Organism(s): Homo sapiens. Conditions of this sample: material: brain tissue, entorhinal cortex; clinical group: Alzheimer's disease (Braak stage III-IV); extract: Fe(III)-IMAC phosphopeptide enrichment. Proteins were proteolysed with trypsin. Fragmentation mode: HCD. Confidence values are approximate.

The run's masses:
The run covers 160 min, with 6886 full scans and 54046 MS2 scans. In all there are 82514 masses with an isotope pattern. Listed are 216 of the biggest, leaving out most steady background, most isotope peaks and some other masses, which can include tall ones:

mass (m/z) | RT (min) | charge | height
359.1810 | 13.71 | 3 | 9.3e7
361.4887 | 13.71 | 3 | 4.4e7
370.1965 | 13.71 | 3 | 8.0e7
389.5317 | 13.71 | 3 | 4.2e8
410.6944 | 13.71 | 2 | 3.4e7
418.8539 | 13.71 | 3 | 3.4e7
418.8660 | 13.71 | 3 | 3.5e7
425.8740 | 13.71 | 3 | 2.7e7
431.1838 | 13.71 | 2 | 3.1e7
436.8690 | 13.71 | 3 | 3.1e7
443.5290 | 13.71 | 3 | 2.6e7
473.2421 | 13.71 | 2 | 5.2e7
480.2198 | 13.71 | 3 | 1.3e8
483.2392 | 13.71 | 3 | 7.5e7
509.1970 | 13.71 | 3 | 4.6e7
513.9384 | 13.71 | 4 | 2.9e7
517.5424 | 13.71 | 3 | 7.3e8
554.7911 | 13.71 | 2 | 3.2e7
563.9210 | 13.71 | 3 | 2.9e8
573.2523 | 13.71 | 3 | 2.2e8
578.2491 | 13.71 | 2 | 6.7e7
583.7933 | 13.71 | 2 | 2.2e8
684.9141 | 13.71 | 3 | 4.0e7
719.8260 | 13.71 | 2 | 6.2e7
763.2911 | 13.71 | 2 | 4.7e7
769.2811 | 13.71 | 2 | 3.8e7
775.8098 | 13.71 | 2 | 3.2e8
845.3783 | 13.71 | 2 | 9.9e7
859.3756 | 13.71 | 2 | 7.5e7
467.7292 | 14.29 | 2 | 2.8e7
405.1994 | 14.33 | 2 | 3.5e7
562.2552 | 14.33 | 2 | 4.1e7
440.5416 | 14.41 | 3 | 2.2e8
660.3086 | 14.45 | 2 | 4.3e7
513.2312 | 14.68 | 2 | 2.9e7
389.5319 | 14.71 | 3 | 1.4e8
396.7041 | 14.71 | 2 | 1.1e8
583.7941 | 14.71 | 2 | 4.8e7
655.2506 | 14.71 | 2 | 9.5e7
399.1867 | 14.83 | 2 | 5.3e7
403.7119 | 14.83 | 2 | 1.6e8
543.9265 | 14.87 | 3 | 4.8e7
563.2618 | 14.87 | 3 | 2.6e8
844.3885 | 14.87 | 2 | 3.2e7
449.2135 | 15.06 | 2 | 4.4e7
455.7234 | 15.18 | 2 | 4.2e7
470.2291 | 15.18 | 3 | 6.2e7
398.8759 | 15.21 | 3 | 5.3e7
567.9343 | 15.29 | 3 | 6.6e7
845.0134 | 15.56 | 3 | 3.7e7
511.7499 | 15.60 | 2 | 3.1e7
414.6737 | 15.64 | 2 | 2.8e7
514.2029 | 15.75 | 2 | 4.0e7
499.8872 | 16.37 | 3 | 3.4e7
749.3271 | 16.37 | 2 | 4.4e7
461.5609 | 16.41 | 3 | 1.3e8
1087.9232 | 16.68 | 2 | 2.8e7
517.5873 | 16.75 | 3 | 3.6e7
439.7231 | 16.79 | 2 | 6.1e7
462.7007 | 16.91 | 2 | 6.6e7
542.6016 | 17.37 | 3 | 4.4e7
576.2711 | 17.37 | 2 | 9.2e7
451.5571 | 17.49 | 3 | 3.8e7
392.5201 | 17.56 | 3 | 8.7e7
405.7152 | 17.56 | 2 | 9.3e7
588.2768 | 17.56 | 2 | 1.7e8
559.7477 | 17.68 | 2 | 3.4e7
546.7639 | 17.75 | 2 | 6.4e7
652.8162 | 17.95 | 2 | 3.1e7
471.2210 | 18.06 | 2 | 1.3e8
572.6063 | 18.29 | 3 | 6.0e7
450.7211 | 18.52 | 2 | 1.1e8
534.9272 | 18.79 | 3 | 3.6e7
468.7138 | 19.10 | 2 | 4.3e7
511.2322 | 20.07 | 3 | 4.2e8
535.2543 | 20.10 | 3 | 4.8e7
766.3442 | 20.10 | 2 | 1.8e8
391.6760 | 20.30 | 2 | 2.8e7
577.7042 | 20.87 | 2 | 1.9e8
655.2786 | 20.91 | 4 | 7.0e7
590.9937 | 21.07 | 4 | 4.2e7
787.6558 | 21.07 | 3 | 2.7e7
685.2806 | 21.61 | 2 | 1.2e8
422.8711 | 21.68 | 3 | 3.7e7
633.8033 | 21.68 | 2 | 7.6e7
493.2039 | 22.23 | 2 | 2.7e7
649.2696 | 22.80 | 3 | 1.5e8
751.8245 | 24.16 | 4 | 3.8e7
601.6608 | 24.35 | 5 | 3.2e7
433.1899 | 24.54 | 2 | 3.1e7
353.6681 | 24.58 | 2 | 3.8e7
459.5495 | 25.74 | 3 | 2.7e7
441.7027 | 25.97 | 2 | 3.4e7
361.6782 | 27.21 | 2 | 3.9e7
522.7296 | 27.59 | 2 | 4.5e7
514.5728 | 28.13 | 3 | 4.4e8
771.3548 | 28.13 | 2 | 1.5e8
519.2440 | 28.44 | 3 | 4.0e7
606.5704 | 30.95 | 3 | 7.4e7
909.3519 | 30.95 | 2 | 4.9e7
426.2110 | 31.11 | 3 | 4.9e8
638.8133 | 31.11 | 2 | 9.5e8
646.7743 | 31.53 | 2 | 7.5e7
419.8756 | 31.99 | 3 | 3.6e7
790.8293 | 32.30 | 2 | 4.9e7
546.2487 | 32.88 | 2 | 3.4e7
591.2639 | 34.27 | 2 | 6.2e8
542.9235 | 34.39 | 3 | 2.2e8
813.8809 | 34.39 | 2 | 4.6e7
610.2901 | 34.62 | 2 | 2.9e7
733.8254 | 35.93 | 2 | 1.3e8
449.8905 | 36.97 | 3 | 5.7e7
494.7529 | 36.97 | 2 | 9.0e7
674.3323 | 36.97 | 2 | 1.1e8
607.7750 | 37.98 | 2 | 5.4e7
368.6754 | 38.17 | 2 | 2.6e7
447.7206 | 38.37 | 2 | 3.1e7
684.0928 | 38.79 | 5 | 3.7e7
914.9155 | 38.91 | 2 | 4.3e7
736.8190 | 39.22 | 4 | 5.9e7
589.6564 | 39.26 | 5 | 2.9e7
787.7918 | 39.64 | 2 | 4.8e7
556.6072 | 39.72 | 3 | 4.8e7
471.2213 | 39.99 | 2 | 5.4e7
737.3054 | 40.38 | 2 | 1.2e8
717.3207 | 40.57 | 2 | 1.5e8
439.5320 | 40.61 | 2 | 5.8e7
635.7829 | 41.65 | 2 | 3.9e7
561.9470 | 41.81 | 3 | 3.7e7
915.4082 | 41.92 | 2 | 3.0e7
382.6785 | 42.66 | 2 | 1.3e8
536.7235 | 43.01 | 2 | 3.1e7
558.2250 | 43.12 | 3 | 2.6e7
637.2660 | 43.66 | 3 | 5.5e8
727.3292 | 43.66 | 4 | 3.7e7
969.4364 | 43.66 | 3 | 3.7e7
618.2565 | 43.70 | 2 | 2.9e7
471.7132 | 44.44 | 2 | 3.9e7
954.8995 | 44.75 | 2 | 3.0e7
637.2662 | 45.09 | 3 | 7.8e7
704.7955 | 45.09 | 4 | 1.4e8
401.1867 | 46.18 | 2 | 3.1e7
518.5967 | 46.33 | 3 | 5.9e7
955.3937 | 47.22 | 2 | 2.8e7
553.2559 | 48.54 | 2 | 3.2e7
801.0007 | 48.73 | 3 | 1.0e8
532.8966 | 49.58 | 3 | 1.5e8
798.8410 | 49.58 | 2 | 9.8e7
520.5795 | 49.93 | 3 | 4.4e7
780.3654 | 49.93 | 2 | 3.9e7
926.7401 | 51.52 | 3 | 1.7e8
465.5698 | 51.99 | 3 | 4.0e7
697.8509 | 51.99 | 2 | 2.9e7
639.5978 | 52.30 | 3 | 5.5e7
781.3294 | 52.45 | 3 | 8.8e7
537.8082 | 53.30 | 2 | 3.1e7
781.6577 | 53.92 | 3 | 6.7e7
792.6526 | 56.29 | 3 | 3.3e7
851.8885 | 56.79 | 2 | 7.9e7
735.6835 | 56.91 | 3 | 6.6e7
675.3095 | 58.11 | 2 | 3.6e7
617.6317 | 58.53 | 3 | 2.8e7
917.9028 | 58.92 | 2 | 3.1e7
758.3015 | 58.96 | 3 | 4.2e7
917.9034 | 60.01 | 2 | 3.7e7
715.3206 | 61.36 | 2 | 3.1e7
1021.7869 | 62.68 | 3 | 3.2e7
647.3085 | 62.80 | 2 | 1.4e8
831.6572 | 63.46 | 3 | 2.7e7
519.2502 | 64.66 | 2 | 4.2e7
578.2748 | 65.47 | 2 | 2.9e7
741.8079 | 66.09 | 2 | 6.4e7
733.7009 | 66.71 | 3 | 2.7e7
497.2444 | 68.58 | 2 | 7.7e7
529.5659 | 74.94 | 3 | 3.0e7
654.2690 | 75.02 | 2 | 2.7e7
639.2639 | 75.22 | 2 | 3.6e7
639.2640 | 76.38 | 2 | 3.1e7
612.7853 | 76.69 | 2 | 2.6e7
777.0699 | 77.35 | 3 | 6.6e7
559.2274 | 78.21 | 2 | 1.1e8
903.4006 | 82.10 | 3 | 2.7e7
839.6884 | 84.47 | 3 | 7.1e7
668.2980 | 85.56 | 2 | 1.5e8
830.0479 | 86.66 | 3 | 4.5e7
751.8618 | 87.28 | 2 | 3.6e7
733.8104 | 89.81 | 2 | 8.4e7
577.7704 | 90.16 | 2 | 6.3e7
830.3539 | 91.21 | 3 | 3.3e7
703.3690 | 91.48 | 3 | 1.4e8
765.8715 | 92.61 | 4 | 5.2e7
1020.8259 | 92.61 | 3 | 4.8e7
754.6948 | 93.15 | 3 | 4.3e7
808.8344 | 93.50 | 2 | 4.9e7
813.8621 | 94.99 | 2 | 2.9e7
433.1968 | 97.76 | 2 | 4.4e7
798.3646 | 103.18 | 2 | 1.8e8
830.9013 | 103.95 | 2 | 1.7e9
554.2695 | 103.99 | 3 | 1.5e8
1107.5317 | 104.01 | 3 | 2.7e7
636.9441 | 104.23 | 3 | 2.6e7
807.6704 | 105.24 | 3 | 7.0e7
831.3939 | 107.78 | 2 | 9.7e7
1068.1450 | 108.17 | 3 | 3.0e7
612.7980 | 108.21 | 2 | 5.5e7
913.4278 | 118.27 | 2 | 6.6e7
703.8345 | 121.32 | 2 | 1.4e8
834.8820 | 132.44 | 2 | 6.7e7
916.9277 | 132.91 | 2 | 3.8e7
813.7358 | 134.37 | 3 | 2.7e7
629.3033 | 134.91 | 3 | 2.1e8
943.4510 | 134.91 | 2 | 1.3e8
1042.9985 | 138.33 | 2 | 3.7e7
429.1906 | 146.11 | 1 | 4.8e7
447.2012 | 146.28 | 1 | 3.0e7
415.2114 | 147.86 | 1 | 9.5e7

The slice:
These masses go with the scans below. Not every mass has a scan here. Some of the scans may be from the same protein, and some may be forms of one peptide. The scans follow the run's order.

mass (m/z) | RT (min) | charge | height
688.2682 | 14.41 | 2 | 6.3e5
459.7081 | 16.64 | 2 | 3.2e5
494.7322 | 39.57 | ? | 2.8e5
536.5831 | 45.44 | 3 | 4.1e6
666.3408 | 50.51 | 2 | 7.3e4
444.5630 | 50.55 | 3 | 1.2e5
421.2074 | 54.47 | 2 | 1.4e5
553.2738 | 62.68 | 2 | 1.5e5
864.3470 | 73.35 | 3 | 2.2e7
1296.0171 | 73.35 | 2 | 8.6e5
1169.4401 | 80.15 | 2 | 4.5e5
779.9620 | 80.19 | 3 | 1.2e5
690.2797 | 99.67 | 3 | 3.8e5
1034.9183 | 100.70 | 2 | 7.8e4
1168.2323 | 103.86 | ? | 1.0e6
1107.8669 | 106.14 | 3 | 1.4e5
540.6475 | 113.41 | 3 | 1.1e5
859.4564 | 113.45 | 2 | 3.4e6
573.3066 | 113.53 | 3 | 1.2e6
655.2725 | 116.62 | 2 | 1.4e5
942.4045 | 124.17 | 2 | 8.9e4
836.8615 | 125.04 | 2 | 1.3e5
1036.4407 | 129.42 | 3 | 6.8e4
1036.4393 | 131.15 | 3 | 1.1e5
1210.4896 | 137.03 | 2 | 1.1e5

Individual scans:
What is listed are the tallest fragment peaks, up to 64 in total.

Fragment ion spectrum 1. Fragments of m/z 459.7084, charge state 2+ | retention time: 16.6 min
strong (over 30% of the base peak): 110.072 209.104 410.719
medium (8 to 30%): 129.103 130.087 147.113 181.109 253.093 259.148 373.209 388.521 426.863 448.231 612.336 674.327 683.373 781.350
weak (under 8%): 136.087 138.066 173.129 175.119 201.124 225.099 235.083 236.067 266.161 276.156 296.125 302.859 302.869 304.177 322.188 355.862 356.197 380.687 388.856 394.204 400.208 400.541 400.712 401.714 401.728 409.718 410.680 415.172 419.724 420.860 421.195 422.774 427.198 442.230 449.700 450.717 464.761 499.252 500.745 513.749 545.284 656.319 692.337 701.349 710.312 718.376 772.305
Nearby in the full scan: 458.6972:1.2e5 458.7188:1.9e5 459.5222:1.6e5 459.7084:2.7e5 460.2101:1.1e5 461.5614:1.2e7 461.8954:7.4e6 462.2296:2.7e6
Likeliest peptide: HALGS(ph)PEK - almost certain
From: TBC1 domain family member 10A (TBC1D10A, Q9BXI6)
Fragment ions:
* 147.11 = y1+
* 276.16 = y2+
* 373.21 = y3+
* 710.31 = y6+
* 781.35 = y7+
* 209.10 = b2+
* 322.19 = b3+
* 772.31 = b7+
* 129.10 = y1-H2O+
* 130.09 = y1-NH3+
* 442.23 = y4-H3PO4+
* 499.25 = y5-H3PO4+
* 612.34 = y6-H3PO4+
* 683.37 = y7-H3PO4+
* 304.18 = b3-H2O+
* 448.23 = b5-H3PO4+
* 545.28 = b6-H3PO4+
* 674.33 = b7-H3PO4+
* 181.11 = a2+
* 410.72 = p-H3PO4++
* 110.07 = imm. H

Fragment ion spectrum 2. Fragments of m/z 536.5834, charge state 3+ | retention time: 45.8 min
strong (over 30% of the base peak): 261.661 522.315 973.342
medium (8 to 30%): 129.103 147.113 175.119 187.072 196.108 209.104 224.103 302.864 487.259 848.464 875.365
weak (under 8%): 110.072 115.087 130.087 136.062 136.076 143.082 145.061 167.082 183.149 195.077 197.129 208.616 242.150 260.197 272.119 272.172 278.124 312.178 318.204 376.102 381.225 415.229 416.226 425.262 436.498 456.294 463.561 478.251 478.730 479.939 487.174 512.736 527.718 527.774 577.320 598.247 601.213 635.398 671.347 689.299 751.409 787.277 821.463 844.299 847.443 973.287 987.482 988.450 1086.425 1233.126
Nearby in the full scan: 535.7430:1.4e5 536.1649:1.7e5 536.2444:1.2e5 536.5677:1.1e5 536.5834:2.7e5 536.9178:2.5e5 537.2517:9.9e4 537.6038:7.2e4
Likeliest peptide: AHS(ph)PQGEGEIPLHR - almost certain
From: SH3 and multiple ankyrin repeat domains protein 3 (SHANK3, Q9BYB0)
Fragment ions:
* 175.12 = y1+
* 312.18 = y2+
* 425.26 = y3+
* 522.32 = y4+
* 261.66 = y4++
* 635.40 = y5+
* 318.20 = y5++
* 821.46 = y7+
* 209.10 = b2+
* 376.10 = b3+
* 601.21 = b5+
* 787.28 = b7+
* 844.30 = b8+
* 973.34 = b9+
* 487.17 = b9++
* 1086.43 = b10+
* 278.12 = b3-H3PO4+
* 689.30 = b7-H3PO4+
* 875.37 = b9-H3PO4+
* 988.45 = b10-H3PO4+
* 187.07 = internal GE
* 598.25 = internal PQGEGE
* 110.07 = imm. H

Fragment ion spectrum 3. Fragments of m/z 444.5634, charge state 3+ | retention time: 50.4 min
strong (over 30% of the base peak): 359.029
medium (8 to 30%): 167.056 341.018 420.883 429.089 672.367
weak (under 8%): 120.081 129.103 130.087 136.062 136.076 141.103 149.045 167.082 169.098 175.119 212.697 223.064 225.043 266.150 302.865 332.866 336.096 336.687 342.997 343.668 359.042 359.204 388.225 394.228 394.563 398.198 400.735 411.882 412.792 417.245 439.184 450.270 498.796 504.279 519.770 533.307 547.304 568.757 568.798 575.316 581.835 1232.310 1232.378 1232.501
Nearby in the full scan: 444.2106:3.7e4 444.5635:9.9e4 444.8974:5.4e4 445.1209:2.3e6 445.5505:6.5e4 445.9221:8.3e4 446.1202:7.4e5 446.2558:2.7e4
Likeliest peptide: APS(ph)PVKPASLER - almost certain
From: SH3 and multiple ankyrin repeat domains protein 3 (SHANK3, Q9BYB0)
Fragment ions:
* 175.12 = y1+
* 417.25 = y3+
* 504.28 = y4+
* 575.32 = y5+
* 672.37 = y6+
* 336.69 = y6++
* 400.74 = y7++
* 450.27 = y8++
* 498.80 = y9++
* 332.87 = y9+++
* 420.88 = y11+++
* 169.10 = b2+
* 336.10 = b3+
* 533.31 = y10-H3PO4++
* 581.84 = y11-H3PO4++
* 141.10 = a2+

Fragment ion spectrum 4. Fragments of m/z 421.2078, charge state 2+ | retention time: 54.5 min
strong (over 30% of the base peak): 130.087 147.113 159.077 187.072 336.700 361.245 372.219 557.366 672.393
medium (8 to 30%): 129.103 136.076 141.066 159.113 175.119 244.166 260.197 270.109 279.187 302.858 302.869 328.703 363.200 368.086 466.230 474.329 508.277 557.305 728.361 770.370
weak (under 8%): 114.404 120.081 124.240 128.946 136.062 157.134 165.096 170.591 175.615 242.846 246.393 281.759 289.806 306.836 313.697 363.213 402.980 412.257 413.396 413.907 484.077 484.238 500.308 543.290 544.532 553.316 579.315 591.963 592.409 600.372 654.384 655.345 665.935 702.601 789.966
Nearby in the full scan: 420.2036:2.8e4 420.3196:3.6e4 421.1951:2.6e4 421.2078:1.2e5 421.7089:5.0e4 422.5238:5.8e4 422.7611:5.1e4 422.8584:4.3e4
Likeliest peptide: ADT(ph)LTLK - almost certain
From: Septin-2 (SEPTIN2, Q15019)
Fragment ions:
* 147.11 = y1+
* 260.20 = y2+
* 361.25 = y3+
* 474.33 = y4+
* 655.35 = y5+
* 770.37 = y6+
* 187.07 = b2+
* 368.09 = b3+
* 129.10 = y1-H2O+
* 130.09 = y1-NH3+
* 557.37 = y5-H3PO4+
* 279.19 = y5-H3PO4++
* 672.39 = y6-H3PO4+
* 336.70 = y6-H3PO4++
* 270.11 = b3-H3PO4+
* 484.24 = b5-H3PO4+
* 159.08 = a2+
* 372.22 = p-H3PO4++

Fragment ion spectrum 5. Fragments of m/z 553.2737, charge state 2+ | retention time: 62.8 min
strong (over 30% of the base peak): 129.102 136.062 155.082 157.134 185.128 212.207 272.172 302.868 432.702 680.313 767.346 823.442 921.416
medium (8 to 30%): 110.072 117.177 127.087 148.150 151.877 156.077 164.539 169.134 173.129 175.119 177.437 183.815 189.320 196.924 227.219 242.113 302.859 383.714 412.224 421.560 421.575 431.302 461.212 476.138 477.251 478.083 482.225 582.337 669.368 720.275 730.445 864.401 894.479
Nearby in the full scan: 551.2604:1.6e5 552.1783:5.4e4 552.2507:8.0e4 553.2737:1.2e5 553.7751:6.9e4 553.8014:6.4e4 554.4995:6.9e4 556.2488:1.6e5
Likeliest peptide: LAGPSGLAS(ph)PR - almost certain
From: SH3 and multiple ankyrin repeat domains protein 3 (SHANK3, Q9BYB0)
Fragment ions:
* 175.12 = y1+
* 272.17 = y2+
* 680.31 = y6+
* 767.35 = y7+
* 864.40 = y8+
* 432.70 = y8++
* 921.42 = y9+
* 461.21 = y9++
* 185.13 = b2+
* 582.34 = y6-H3PO4+
* 669.37 = y7-H3PO4+
* 383.71 = y8-H3PO4++
* 823.44 = y9-H3PO4+
* 894.48 = y10-H3PO4+
* 157.13 = a2+
* 127.09 = internal GP-CO
* 155.08 = internal GP
* 242.11 = internal GPS

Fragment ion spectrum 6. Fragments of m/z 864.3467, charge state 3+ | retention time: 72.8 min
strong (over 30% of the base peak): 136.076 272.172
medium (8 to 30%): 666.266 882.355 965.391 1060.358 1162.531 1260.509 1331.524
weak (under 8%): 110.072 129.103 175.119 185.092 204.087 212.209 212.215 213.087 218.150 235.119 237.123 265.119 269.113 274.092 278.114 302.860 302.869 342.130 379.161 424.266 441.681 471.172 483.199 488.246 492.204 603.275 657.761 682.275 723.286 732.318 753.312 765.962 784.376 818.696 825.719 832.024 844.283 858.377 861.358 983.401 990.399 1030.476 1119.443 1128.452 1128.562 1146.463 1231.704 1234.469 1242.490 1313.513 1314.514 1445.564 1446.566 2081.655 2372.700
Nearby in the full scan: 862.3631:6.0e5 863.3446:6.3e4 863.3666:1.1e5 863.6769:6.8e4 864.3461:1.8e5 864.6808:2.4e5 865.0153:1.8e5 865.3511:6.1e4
Likeliest peptide: RVS(ph)VC(cam)AETYNPDEEEEDTDPR - almost certain
From: cAMP-dependent protein kinase type II-alpha regulatory subunit (PRKAR2A, P13861)
Fragment ions:
* 175.12 = y1+
* 272.17 = y2+
* 488.25 = y4+
* 603.28 = y5+
* 732.32 = y6+
* 861.36 = y7+
* 990.40 = y8+
* 1119.44 = y9+
* 1234.47 = y10+
* 1331.52 = y11+
* 666.27 = y11++
* 1445.56 = y12+
* 723.29 = y12++
* 682.28 = b5+
* 753.31 = b6+
* 882.36 = b7+
* 441.68 = b7++
* 983.40 = b8+
* 492.20 = b8++
* 1146.46 = b9+
* 1260.51 = b10+
* 1313.51 = y11-H2O+
* 424.27 = b4-H3PO4+
* 784.38 = b7-H3PO4+
* 965.39 = b8-H2O+
* 483.20 = b8-H2O++
* 1128.45 = b9-H2O+
* 1162.53 = b10-H3PO4+
* 1242.49 = b10-H2O+
* 185.09 = internal PD-CO
* 213.09 = internal PD
* 237.12 = internal TY-CO
* 265.12 = internal TY
* 278.11 = internal YN
* 342.13 = internal PDE
* 379.16 = internal TYN
* 471.17 = internal PDEE
* 136.08 = imm. Y
* 1314.51 = y11-H2O+ isotope
* 1446.57 = y12+ isotope

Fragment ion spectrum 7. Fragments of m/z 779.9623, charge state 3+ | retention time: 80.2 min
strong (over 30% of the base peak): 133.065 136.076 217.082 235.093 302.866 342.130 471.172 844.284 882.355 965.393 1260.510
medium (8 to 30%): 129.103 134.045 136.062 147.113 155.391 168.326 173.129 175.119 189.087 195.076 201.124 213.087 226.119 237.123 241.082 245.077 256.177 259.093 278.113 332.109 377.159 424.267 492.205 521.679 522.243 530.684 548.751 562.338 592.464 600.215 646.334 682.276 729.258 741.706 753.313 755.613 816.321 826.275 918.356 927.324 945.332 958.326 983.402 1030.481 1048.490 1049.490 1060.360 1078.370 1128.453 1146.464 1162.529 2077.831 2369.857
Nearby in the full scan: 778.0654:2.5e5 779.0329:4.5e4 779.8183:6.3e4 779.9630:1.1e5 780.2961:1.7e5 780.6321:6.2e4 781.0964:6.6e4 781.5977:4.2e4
Relative to scan 6, the neutral mass is about 253.15 Da lighter. Recurring here: that scan's b5+, b6+, b7+, b8+, b8++, b9+ and b10+. Shifted by that mass: that scan's y4+ to 235.09 (y2+ here), y11+ to 1078.37 (y9+ here).
Likeliest peptide: RVS(ph)VC(cam)AETYNPDEEEEDTD - almost certain
From: cAMP-dependent protein kinase type II-alpha regulatory subunit (PRKAR2A, P13861)
Fragment ions:
* 134.05 = y1+
* 235.09 = y2+
* 1078.37 = y9+
* 256.18 = b2+
* 522.24 = b4+
* 682.28 = b5+
* 753.31 = b6+
* 377.16 = b6++
* 882.36 = b7+
* 983.40 = b8+
* 492.21 = b8++
* 1146.46 = b9+
* 1260.51 = b10+
* 217.08 = y2-H2O+
* 332.11 = y3-H2O+
* 1060.36 = y9-H2O+
* 424.27 = b4-H3PO4+
* 965.39 = b8-H2O+
* 1048.49 = b9-H3PO4+
* 1128.45 = b9-H2O+
* 1162.53 = b10-H3PO4+
* 213.09 = internal PD
* 241.08 = internal EE-H2O
* 245.08 = internal DE
* 259.09 = internal EE
* 278.11 = internal YN
* 342.13 = internal PDE
* 471.17 = internal PDEE
* 600.22 = internal PDEEE
* 729.26 = internal PDEEEE
* 136.08 = imm. Y
* 1049.49 = b9-H3PO4+ isotope

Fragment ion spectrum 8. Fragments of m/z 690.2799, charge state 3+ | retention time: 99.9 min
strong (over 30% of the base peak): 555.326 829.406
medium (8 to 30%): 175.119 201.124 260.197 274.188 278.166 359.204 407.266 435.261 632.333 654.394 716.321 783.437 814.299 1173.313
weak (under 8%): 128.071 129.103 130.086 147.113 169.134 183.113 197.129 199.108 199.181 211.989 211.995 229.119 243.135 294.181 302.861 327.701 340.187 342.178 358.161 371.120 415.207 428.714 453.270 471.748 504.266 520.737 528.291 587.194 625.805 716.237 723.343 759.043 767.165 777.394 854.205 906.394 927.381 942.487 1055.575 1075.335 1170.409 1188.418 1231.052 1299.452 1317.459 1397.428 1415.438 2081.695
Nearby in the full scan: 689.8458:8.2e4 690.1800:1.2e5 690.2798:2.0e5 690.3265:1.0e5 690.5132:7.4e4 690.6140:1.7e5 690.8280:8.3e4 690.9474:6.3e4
Likeliest peptide: GDSES(ph)EEDEDLEVPVPSR - about even or GDS(ph)ESEEDEDLEVPVPSR - less likely
From: cAMP-dependent protein kinase type II-alpha regulatory subunit (PRKAR2A, P13861)
Fragment ions for the first candidate:
* 175.12 = y1+
* 359.20 = y3+
* 555.33 = y5+
* 278.17 = y5++
* 654.39 = y6+
* 327.70 = y6++
* 783.44 = y7+
* 1173.31 = b10+
* 1415.44 = b12+
* 342.18 = y3-NH3+
* 371.12 = b4-H2O+
* 587.19 = b6-H3PO4+
* 716.24 = b7-H3PO4+
* 1075.34 = b10-H3PO4+
* 1188.42 = b11-H3PO4+
* 1317.46 = b12-H3PO4+
* 1397.43 = b12-H2O+
* 294.18 = internal PVP
* 358.16 = internal EDL

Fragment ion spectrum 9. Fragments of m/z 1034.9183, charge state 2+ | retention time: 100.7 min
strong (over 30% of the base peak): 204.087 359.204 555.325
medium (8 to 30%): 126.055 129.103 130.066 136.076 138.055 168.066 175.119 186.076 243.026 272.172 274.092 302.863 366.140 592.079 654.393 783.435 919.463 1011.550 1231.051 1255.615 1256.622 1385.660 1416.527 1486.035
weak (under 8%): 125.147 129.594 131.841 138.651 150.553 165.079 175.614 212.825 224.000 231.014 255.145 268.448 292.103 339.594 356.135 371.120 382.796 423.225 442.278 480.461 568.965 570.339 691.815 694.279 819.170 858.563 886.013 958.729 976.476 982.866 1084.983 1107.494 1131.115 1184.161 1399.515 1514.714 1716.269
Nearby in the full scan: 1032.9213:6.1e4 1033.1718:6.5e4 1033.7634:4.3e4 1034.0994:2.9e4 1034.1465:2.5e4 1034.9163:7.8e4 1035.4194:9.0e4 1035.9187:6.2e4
Likeliest peptide: GDSES(ph)EEDEDLEVPVPSR - about even or GDS(ph)ESEEDEDLEVPVPSR - less likely
From: cAMP-dependent protein kinase type II-alpha regulatory subunit (PRKAR2A, P13861)
Fragment ions for the first candidate:
* 175.12 = y1+
* 359.20 = y3+
* 555.33 = y5+
* 654.39 = y6+
* 783.44 = y7+
* 1011.55 = y9+
* 1255.62 = y11+
* 371.12 = b4-H2O+
* 1416.53 = b13-H3PO4+
* 1256.62 = y11+ isotope

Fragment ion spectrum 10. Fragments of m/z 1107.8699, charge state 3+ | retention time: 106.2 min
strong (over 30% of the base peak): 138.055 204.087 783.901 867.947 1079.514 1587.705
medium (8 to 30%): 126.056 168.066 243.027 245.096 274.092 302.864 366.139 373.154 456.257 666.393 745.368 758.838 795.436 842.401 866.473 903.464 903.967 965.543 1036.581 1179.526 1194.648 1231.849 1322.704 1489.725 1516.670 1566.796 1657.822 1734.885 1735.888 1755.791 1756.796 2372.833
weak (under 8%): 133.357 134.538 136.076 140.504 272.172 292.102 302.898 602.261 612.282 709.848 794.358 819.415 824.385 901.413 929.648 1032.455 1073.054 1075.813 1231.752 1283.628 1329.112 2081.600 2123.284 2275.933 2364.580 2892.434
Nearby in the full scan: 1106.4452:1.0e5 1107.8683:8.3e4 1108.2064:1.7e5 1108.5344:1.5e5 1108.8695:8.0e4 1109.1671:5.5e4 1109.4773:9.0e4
Likeliest peptide: LGGAEEERPGT(ph)PELAPAPM(ox)QSAAVAEPLPSPR - highly likely
From: SH3 and multiple ankyrin repeat domains protein 3 (SHANK3, Q9BYB0)
Fragment ions:
* 272.17 = y2+
* 456.26 = y4+
* 666.39 = y6+
* 795.44 = y7+
* 866.47 = y8+
* 965.54 = y9+
* 1036.58 = y10+
* 1194.65 = y12+
* 1322.70 = y13+
* 1566.80 = y15+
* 783.90 = y15++
* 819.42 = y16++
* 1734.89 = y17+
* 867.95 = y17++
* 903.46 = y18++
* 1073.05 = y21++
* 842.40 = b8+
* 1516.67 = b14+
* 758.84 = b14++
* 1587.71 = b15+
* 794.36 = b15++
* 1755.79 = b17+
* 824.39 = b8-H2O+
* 1079.51 = b11-H3PO4+
* 709.85 = b14-H3PO4++
* 1489.73 = b15-H3PO4+
* 745.37 = b15-H3PO4++
* 1657.82 = b17-H3PO4+
* 245.10 = internal PM(ox)
* 373.15 = internal PM(ox)Q
* 602.26 = internal PM(ox)QSAA
* 903.97 = y18++ isotope
* 1735.89 = y17+ isotope
* 1756.80 = b17+ isotope

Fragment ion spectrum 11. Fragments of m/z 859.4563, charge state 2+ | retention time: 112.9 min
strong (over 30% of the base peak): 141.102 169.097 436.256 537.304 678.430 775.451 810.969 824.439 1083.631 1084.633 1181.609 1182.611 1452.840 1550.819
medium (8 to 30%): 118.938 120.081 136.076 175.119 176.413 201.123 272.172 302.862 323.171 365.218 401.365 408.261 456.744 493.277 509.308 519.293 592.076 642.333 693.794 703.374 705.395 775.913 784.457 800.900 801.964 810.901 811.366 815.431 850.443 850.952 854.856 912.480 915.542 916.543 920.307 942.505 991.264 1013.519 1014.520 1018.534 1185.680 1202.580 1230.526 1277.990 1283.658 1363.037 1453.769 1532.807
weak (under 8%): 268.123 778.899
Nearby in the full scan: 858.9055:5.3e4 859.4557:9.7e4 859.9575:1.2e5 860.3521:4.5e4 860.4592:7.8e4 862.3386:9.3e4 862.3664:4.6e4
Likeliest peptide: APPGLTPAPAS(ph)PPVLPR - almost certain
From: Apical junction component 1 homolog (AJM1, C9J069)
Fragment ions:
* 175.12 = y1+
* 272.17 = y2+
* 678.43 = y6+
* 1013.52 = y9+
* 1181.61 = y11+
* 169.10 = b2+
* 323.17 = b4+
* 436.26 = b5+
* 537.30 = b6+
* 705.40 = b8+
* 915.54 = y9-H3PO4+
* 1083.63 = y11-H3PO4+
* 815.43 = y16-NH3++
* 519.29 = b6-H2O+
* 942.51 = b11-H3PO4+
* 141.10 = a2+
* 408.26 = a5+
* 509.31 = a6+
* 365.22 = internal PPGL
* 916.54 = y9-H3PO4+ isotope

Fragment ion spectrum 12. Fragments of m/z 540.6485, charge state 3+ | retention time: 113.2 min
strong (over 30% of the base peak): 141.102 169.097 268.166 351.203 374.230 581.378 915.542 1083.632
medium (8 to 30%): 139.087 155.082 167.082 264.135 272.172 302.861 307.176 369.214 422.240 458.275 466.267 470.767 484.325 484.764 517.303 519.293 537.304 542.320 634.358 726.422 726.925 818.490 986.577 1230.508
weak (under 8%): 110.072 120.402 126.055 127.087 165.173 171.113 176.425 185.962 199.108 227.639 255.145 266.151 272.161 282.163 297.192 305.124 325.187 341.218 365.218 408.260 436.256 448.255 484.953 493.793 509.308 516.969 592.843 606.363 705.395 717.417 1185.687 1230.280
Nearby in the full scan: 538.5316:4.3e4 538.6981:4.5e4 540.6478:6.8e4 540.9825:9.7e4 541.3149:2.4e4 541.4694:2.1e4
Compared with scan 11, the neutral mass is about 97.97 Da lighter. Recurring here: that scan's b2+, b5+, b6+, b8+ and y2+. Shifted by that mass: that scan's y9+ to 915.54, y11+ to 1083.63.
Likeliest peptide: APPGLTPAPAS(-h2o)PPVLPR - highly likely
From: Apical junction component 1 homolog (AJM1, C9J069)
Fragment ions:
* 272.17 = y2+
* 484.33 = y4+
* 581.38 = y5+
* 374.23 = y7++
* 818.49 = y8+
* 915.54 = y9+
* 458.28 = y9++
* 986.58 = y10+
* 493.79 = y10++
* 1083.63 = y11+
* 542.32 = y11++
* 592.84 = y12++
* 726.42 = y15++
* 516.97 = y16+++
* 169.10 = b2+
* 266.15 = b3+
* 436.26 = b5+
* 537.30 = b6+
* 634.36 = b7+
* 705.40 = b8+
* 255.15 = y2-NH3+
* 717.42 = y15-H2O++
* 519.29 = b6-H2O+
* 141.10 = a2+
* 408.26 = a5+
* 509.31 = a6+
* 606.36 = a7+
* 127.09 = internal PG-CO
* 139.09 = internal S(-h2o)P-CO
* 155.08 = internal PG
* 167.08 = internal S(-h2o)P
* 171.11 = internal GL
* 199.11 = internal TP
* 264.14 = internal S(-h2o)PP
* 268.17 = internal PGL
* 272.16 = internal GLT
* 365.22 = internal PPGL
* 369.21 = internal PGLT
* 466.27 = internal PPGLT
* 517.30 = y16+++ isotope
* 726.93 = y15++ isotope

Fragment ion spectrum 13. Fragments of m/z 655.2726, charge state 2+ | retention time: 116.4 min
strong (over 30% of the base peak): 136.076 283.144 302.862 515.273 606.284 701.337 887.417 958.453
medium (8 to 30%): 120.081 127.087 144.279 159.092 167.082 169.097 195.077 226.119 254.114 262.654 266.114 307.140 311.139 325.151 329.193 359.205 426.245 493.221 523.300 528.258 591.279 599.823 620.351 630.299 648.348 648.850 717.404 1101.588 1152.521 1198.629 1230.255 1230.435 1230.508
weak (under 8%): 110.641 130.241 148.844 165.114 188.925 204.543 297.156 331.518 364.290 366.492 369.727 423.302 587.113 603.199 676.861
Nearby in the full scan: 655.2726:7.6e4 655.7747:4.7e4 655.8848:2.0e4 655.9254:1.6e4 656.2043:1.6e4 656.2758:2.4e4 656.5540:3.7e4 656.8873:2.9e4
Likeliest peptide: SS(ph)PAWADWGPR - more likely than not or S(ph)SPAWADWGPR - less likely
From: Apical junction component 1 homolog (AJM1, C9J069)
Fragment ions for the first candidate:
* 329.19 = y3+
* 515.27 = y4+
* 630.30 = y5+
* 701.34 = y6+
* 887.42 = y7+
* 958.45 = y8+
* 528.26 = y9++
* 307.14 = y5-NH3++
* 254.11 = b3-H3PO4+
* 325.15 = b4-H3PO4+
* 606.28 = p-H3PO4++
* 169.10 = internal PA
* 159.09 = imm. W

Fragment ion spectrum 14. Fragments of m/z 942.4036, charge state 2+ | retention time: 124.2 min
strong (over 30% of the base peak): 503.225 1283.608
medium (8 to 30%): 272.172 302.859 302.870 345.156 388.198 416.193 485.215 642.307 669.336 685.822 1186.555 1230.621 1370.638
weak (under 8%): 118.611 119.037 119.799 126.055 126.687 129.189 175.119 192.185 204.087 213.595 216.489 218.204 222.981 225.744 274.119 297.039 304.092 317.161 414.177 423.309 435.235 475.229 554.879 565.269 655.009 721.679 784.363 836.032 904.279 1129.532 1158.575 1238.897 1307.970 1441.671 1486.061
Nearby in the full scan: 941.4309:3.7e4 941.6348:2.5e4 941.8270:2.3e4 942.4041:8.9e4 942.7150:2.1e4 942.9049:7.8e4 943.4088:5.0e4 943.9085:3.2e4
Likeliest peptide: GS(ph)FAASPGPTFDAYYPR - almost certain
From: Apical junction component 1 homolog (AJM1, C9J069)
Fragment ions:
* 175.12 = y1+
* 272.17 = y2+
* 435.24 = y3+
* 669.34 = y5+
* 784.36 = y6+
* 1129.53 = y9+
* 565.27 = y9++
* 1186.56 = y10+
* 1283.61 = y11+
* 642.31 = y11++
* 1370.64 = y12+
* 685.82 = y12++
* 1441.67 = y13+
* 274.12 = b3-H3PO4+
* 345.16 = b4-H3PO4+
* 416.19 = b5-H3PO4+
* 503.23 = b6-H3PO4+

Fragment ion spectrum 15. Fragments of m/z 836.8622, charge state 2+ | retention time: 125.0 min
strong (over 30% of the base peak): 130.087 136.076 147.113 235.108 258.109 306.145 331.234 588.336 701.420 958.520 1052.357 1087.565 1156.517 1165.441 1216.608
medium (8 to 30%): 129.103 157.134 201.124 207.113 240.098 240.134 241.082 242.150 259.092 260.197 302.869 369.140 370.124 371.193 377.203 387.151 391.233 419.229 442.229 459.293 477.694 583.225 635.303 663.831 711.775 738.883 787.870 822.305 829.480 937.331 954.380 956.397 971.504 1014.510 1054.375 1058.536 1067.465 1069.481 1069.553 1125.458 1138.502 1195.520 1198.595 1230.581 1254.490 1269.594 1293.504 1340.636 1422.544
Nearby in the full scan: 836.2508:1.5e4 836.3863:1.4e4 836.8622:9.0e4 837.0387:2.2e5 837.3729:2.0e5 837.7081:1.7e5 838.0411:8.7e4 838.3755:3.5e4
Likeliest peptide: YAALSLS(ph)ETS(ph)LTEK - more likely than not or YAALSLS(ph)ET(ph)SLTEK - less likely
From: Apical junction component 1 homolog (AJM1, C9J069)
Fragment ions for the first candidate:
* 147.11 = y1+
* 377.20 = y3+
* 1054.38 = y8+
* 1254.49 = y10+
* 235.11 = b2+
* 306.15 = b3+
* 419.23 = b4+
* 129.10 = y1-H2O+
* 130.09 = y1-NH3+
* 956.40 = y8-H3PO4+
* 1069.48 = y9-H3PO4+
* 1156.52 = y10-H3PO4+
* 1269.59 = y11-H3PO4+
* 635.30 = y11-H3PO4++
* 1340.64 = y12-H3PO4+
* 207.11 = a2+
* 391.23 = a4+
* 787.87 = p-H3PO4++
* 136.08 = imm. Y

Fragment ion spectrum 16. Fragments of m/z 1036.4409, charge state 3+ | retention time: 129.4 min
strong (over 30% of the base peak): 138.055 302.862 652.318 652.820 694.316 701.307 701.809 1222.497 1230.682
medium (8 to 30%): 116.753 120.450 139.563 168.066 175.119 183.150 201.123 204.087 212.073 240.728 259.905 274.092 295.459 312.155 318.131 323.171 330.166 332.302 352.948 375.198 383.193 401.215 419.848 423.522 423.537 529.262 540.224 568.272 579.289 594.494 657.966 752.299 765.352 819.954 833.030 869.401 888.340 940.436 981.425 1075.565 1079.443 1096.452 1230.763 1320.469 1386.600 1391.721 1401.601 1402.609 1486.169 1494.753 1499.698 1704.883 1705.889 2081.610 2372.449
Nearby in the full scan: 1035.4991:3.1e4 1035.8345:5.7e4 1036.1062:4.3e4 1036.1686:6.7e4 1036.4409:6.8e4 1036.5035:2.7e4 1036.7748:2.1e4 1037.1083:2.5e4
Likeliest peptide: ESLAQGPDAATTDELS(ph)SLGSDSEAN(deam)GFAER as its M+1 isotope - highly likely
From: TBC1 domain family member 10A (TBC1D10A, Q9BXI6)
Fragment ions:
* 175.12 = y1+
* 375.20 = y3+
* 579.29 = y5+
* 694.32 = y6+
* 765.35 = y7+
* 981.43 = y9+
* 1096.45 = y10+
* 330.17 = b3+
* 529.26 = b5+
* 869.40 = b9+
* 940.44 = b10+
* 1386.60 = b14+
* 1499.70 = b15+
* 1222.50 = y12-H2O+
* 312.16 = b3-H2O+
* 383.19 = b4-H2O+
* 568.27 = b6-H2O+
* 318.13 = internal TTD

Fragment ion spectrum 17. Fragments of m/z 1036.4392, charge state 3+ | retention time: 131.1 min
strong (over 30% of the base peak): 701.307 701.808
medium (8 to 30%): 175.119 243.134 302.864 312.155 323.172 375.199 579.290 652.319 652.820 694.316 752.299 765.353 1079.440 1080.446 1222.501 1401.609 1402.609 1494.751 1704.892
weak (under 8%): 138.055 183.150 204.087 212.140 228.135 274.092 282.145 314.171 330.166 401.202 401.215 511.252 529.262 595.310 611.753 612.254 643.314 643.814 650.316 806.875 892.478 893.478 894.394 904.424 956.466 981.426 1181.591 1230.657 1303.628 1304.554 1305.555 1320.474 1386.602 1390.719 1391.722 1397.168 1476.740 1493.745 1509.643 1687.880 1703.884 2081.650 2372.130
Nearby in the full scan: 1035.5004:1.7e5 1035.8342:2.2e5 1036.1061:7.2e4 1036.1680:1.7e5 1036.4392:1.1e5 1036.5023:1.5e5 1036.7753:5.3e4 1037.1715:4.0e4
Likeliest peptide: ESLAQGPDAAT(ph)TDELSSLGSDSEAN(deam)GFAER as its M+1 isotope - more likely than not
From: TBC1 domain family member 10A (TBC1D10A, Q9BXI6), if the peptide is right
Fragment ions:
* 175.12 = y1+
* 375.20 = y3+
* 579.29 = y5+
* 694.32 = y6+
* 765.35 = y7+
* 894.39 = y8+
* 981.43 = y9+
* 330.17 = b3+
* 401.20 = b4+
* 529.26 = b5+
* 1222.50 = b12+
* 611.75 = y12-H2O++
* 1509.64 = y15-H2O+
* 312.16 = b3-H2O+
* 511.25 = b5-H2O+
* 612.25 = y12-H2O++ isotope

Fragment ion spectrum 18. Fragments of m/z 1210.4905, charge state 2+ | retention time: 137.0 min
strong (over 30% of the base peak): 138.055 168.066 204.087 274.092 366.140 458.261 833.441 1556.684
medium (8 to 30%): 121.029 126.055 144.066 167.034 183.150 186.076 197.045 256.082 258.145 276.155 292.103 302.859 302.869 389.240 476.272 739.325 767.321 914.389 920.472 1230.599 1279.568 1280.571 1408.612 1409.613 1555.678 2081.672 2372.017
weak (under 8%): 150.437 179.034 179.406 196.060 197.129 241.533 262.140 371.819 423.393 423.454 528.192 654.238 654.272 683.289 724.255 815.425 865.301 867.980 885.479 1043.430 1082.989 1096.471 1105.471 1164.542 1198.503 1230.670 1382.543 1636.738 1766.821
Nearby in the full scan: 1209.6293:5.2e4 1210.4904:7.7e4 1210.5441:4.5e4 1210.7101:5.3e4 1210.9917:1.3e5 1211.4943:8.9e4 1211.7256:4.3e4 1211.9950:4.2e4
Likeliest peptide: (ac)-ASGDDS(ph)PIFEDDESPPYSLEK - almost certain
From: Isoform 3 of Fas apoptotic inhibitory molecule 1 (FAIM, Q9NVQ4-3)
Fragment ions:
* 276.16 = y2+
* 389.24 = y3+
* 476.27 = y4+
* 833.44 = y7+
* 920.47 = y8+
* 1164.54 = y10+
* 1279.57 = y11+
* 1408.61 = y12+
* 1555.68 = y13+
* 865.30 = b8+
* 258.15 = y2-H2O+
* 458.26 = y4-H2O+
* 815.43 = y7-H2O+
* 654.24 = b7-H3PO4+
* 767.32 = b8-H3PO4+
* 914.39 = b9-H3PO4+
* 1043.43 = b10-H3PO4+
* 1280.57 = y11+ isotope
* 1409.61 = y12+ isotope

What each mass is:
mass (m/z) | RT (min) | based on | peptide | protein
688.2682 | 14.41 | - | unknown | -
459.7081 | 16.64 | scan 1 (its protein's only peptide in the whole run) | HALGS(ph)PEK | TBC1D10A (rests on one peptide)
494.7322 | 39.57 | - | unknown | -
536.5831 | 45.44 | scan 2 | AHS(ph)PQGEGEIPLHR | SHANK3
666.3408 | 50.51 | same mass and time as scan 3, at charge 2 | APS(ph)PVKPASLER | SHANK3
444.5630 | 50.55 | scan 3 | APS(ph)PVKPASLER | SHANK3
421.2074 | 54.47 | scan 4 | ADT(ph)LTLK | SEPTIN2
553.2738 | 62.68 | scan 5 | LAGPSGLAS(ph)PR | SHANK3
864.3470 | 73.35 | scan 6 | RVS(ph)VC(cam)AETYNPDEEEEDTDPR | PRKAR2A
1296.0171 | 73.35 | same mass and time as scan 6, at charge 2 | RVS(ph)VC(cam)AETYNPDEEEEDTDPR | PRKAR2A
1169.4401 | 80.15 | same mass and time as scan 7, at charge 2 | RVS(ph)VC(cam)AETYNPDEEEEDTD | PRKAR2A
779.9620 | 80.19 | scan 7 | RVS(ph)VC(cam)AETYNPDEEEEDTD | PRKAR2A
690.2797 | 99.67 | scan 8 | GDSES(ph)EEDEDLEVPVPSR (site uncertain) | PRKAR2A
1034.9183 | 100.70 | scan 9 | GDSES(ph)EEDEDLEVPVPSR (site uncertain) | PRKAR2A
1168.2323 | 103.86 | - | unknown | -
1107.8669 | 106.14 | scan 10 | LGGAEEERPGT(ph)PELAPAPM(ox)QSAAVAEPLPSPR | SHANK3
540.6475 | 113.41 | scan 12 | APPGLTPAPAS(-h2o)PPVLPR | AJM1
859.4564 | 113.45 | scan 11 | APPGLTPAPAS(ph)PPVLPR | AJM1
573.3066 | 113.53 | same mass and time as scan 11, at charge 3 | APPGLTPAPAS(ph)PPVLPR | AJM1
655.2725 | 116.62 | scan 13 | SS(ph)PAWADWGPR (site uncertain) | AJM1
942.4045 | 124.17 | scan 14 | GS(ph)FAASPGPTFDAYYPR | AJM1
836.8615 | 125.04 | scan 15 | YAALSLS(ph)ETS(ph)LTEK (site uncertain) | AJM1
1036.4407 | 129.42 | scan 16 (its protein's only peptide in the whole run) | ESLAQGPDAATTDELS(ph)SLGSDSEAN(deam)GFAER as its M+1 isotope | TBC1D10A (rests on one peptide)
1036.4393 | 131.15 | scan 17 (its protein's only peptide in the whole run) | ESLAQGPDAAT(ph)TDELSSLGSDSEAN(deam)GFAER as its M+1 isotope (uncertain) | TBC1D10A, if the peptide is right (rests on one peptide)
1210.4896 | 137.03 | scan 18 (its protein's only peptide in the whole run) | (ac)-ASGDDS(ph)PIFEDDESPPYSLEK | FAIM (rests on one peptide)

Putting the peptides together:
- Scans 1 and 16: 2 peptides of TBC1 domain family member 10A (TBC1D10A, Q9BXI6). These scans cover residues 24-53 and 313-320 of its 508 residues. Scan 17 may belong here too.
- Scans 2, 3, 5 and 10: 4 peptides of SH3 and multiple ankyrin repeat domains protein 3 (SHANK3, Q9BYB0). These scans cover residues 433-443, 556-569, 1299-1330 and 1650-1661 of its 1806 residues.
- Scans 6, 7, 8 and 9: 3 peptides of cAMP-dependent protein kinase type II-alpha regulatory subunit (PRKAR2A, P13861). These scans cover residues 76-93 and 97-117 of its 404 residues.
- Scans 11, 12, 13, 14 and 15: 4 peptides of Apical junction component 1 homolog (AJM1, C9J069). These scans cover residues 99-115, 292-308, 397-407 and 503-516 of its 976 residues.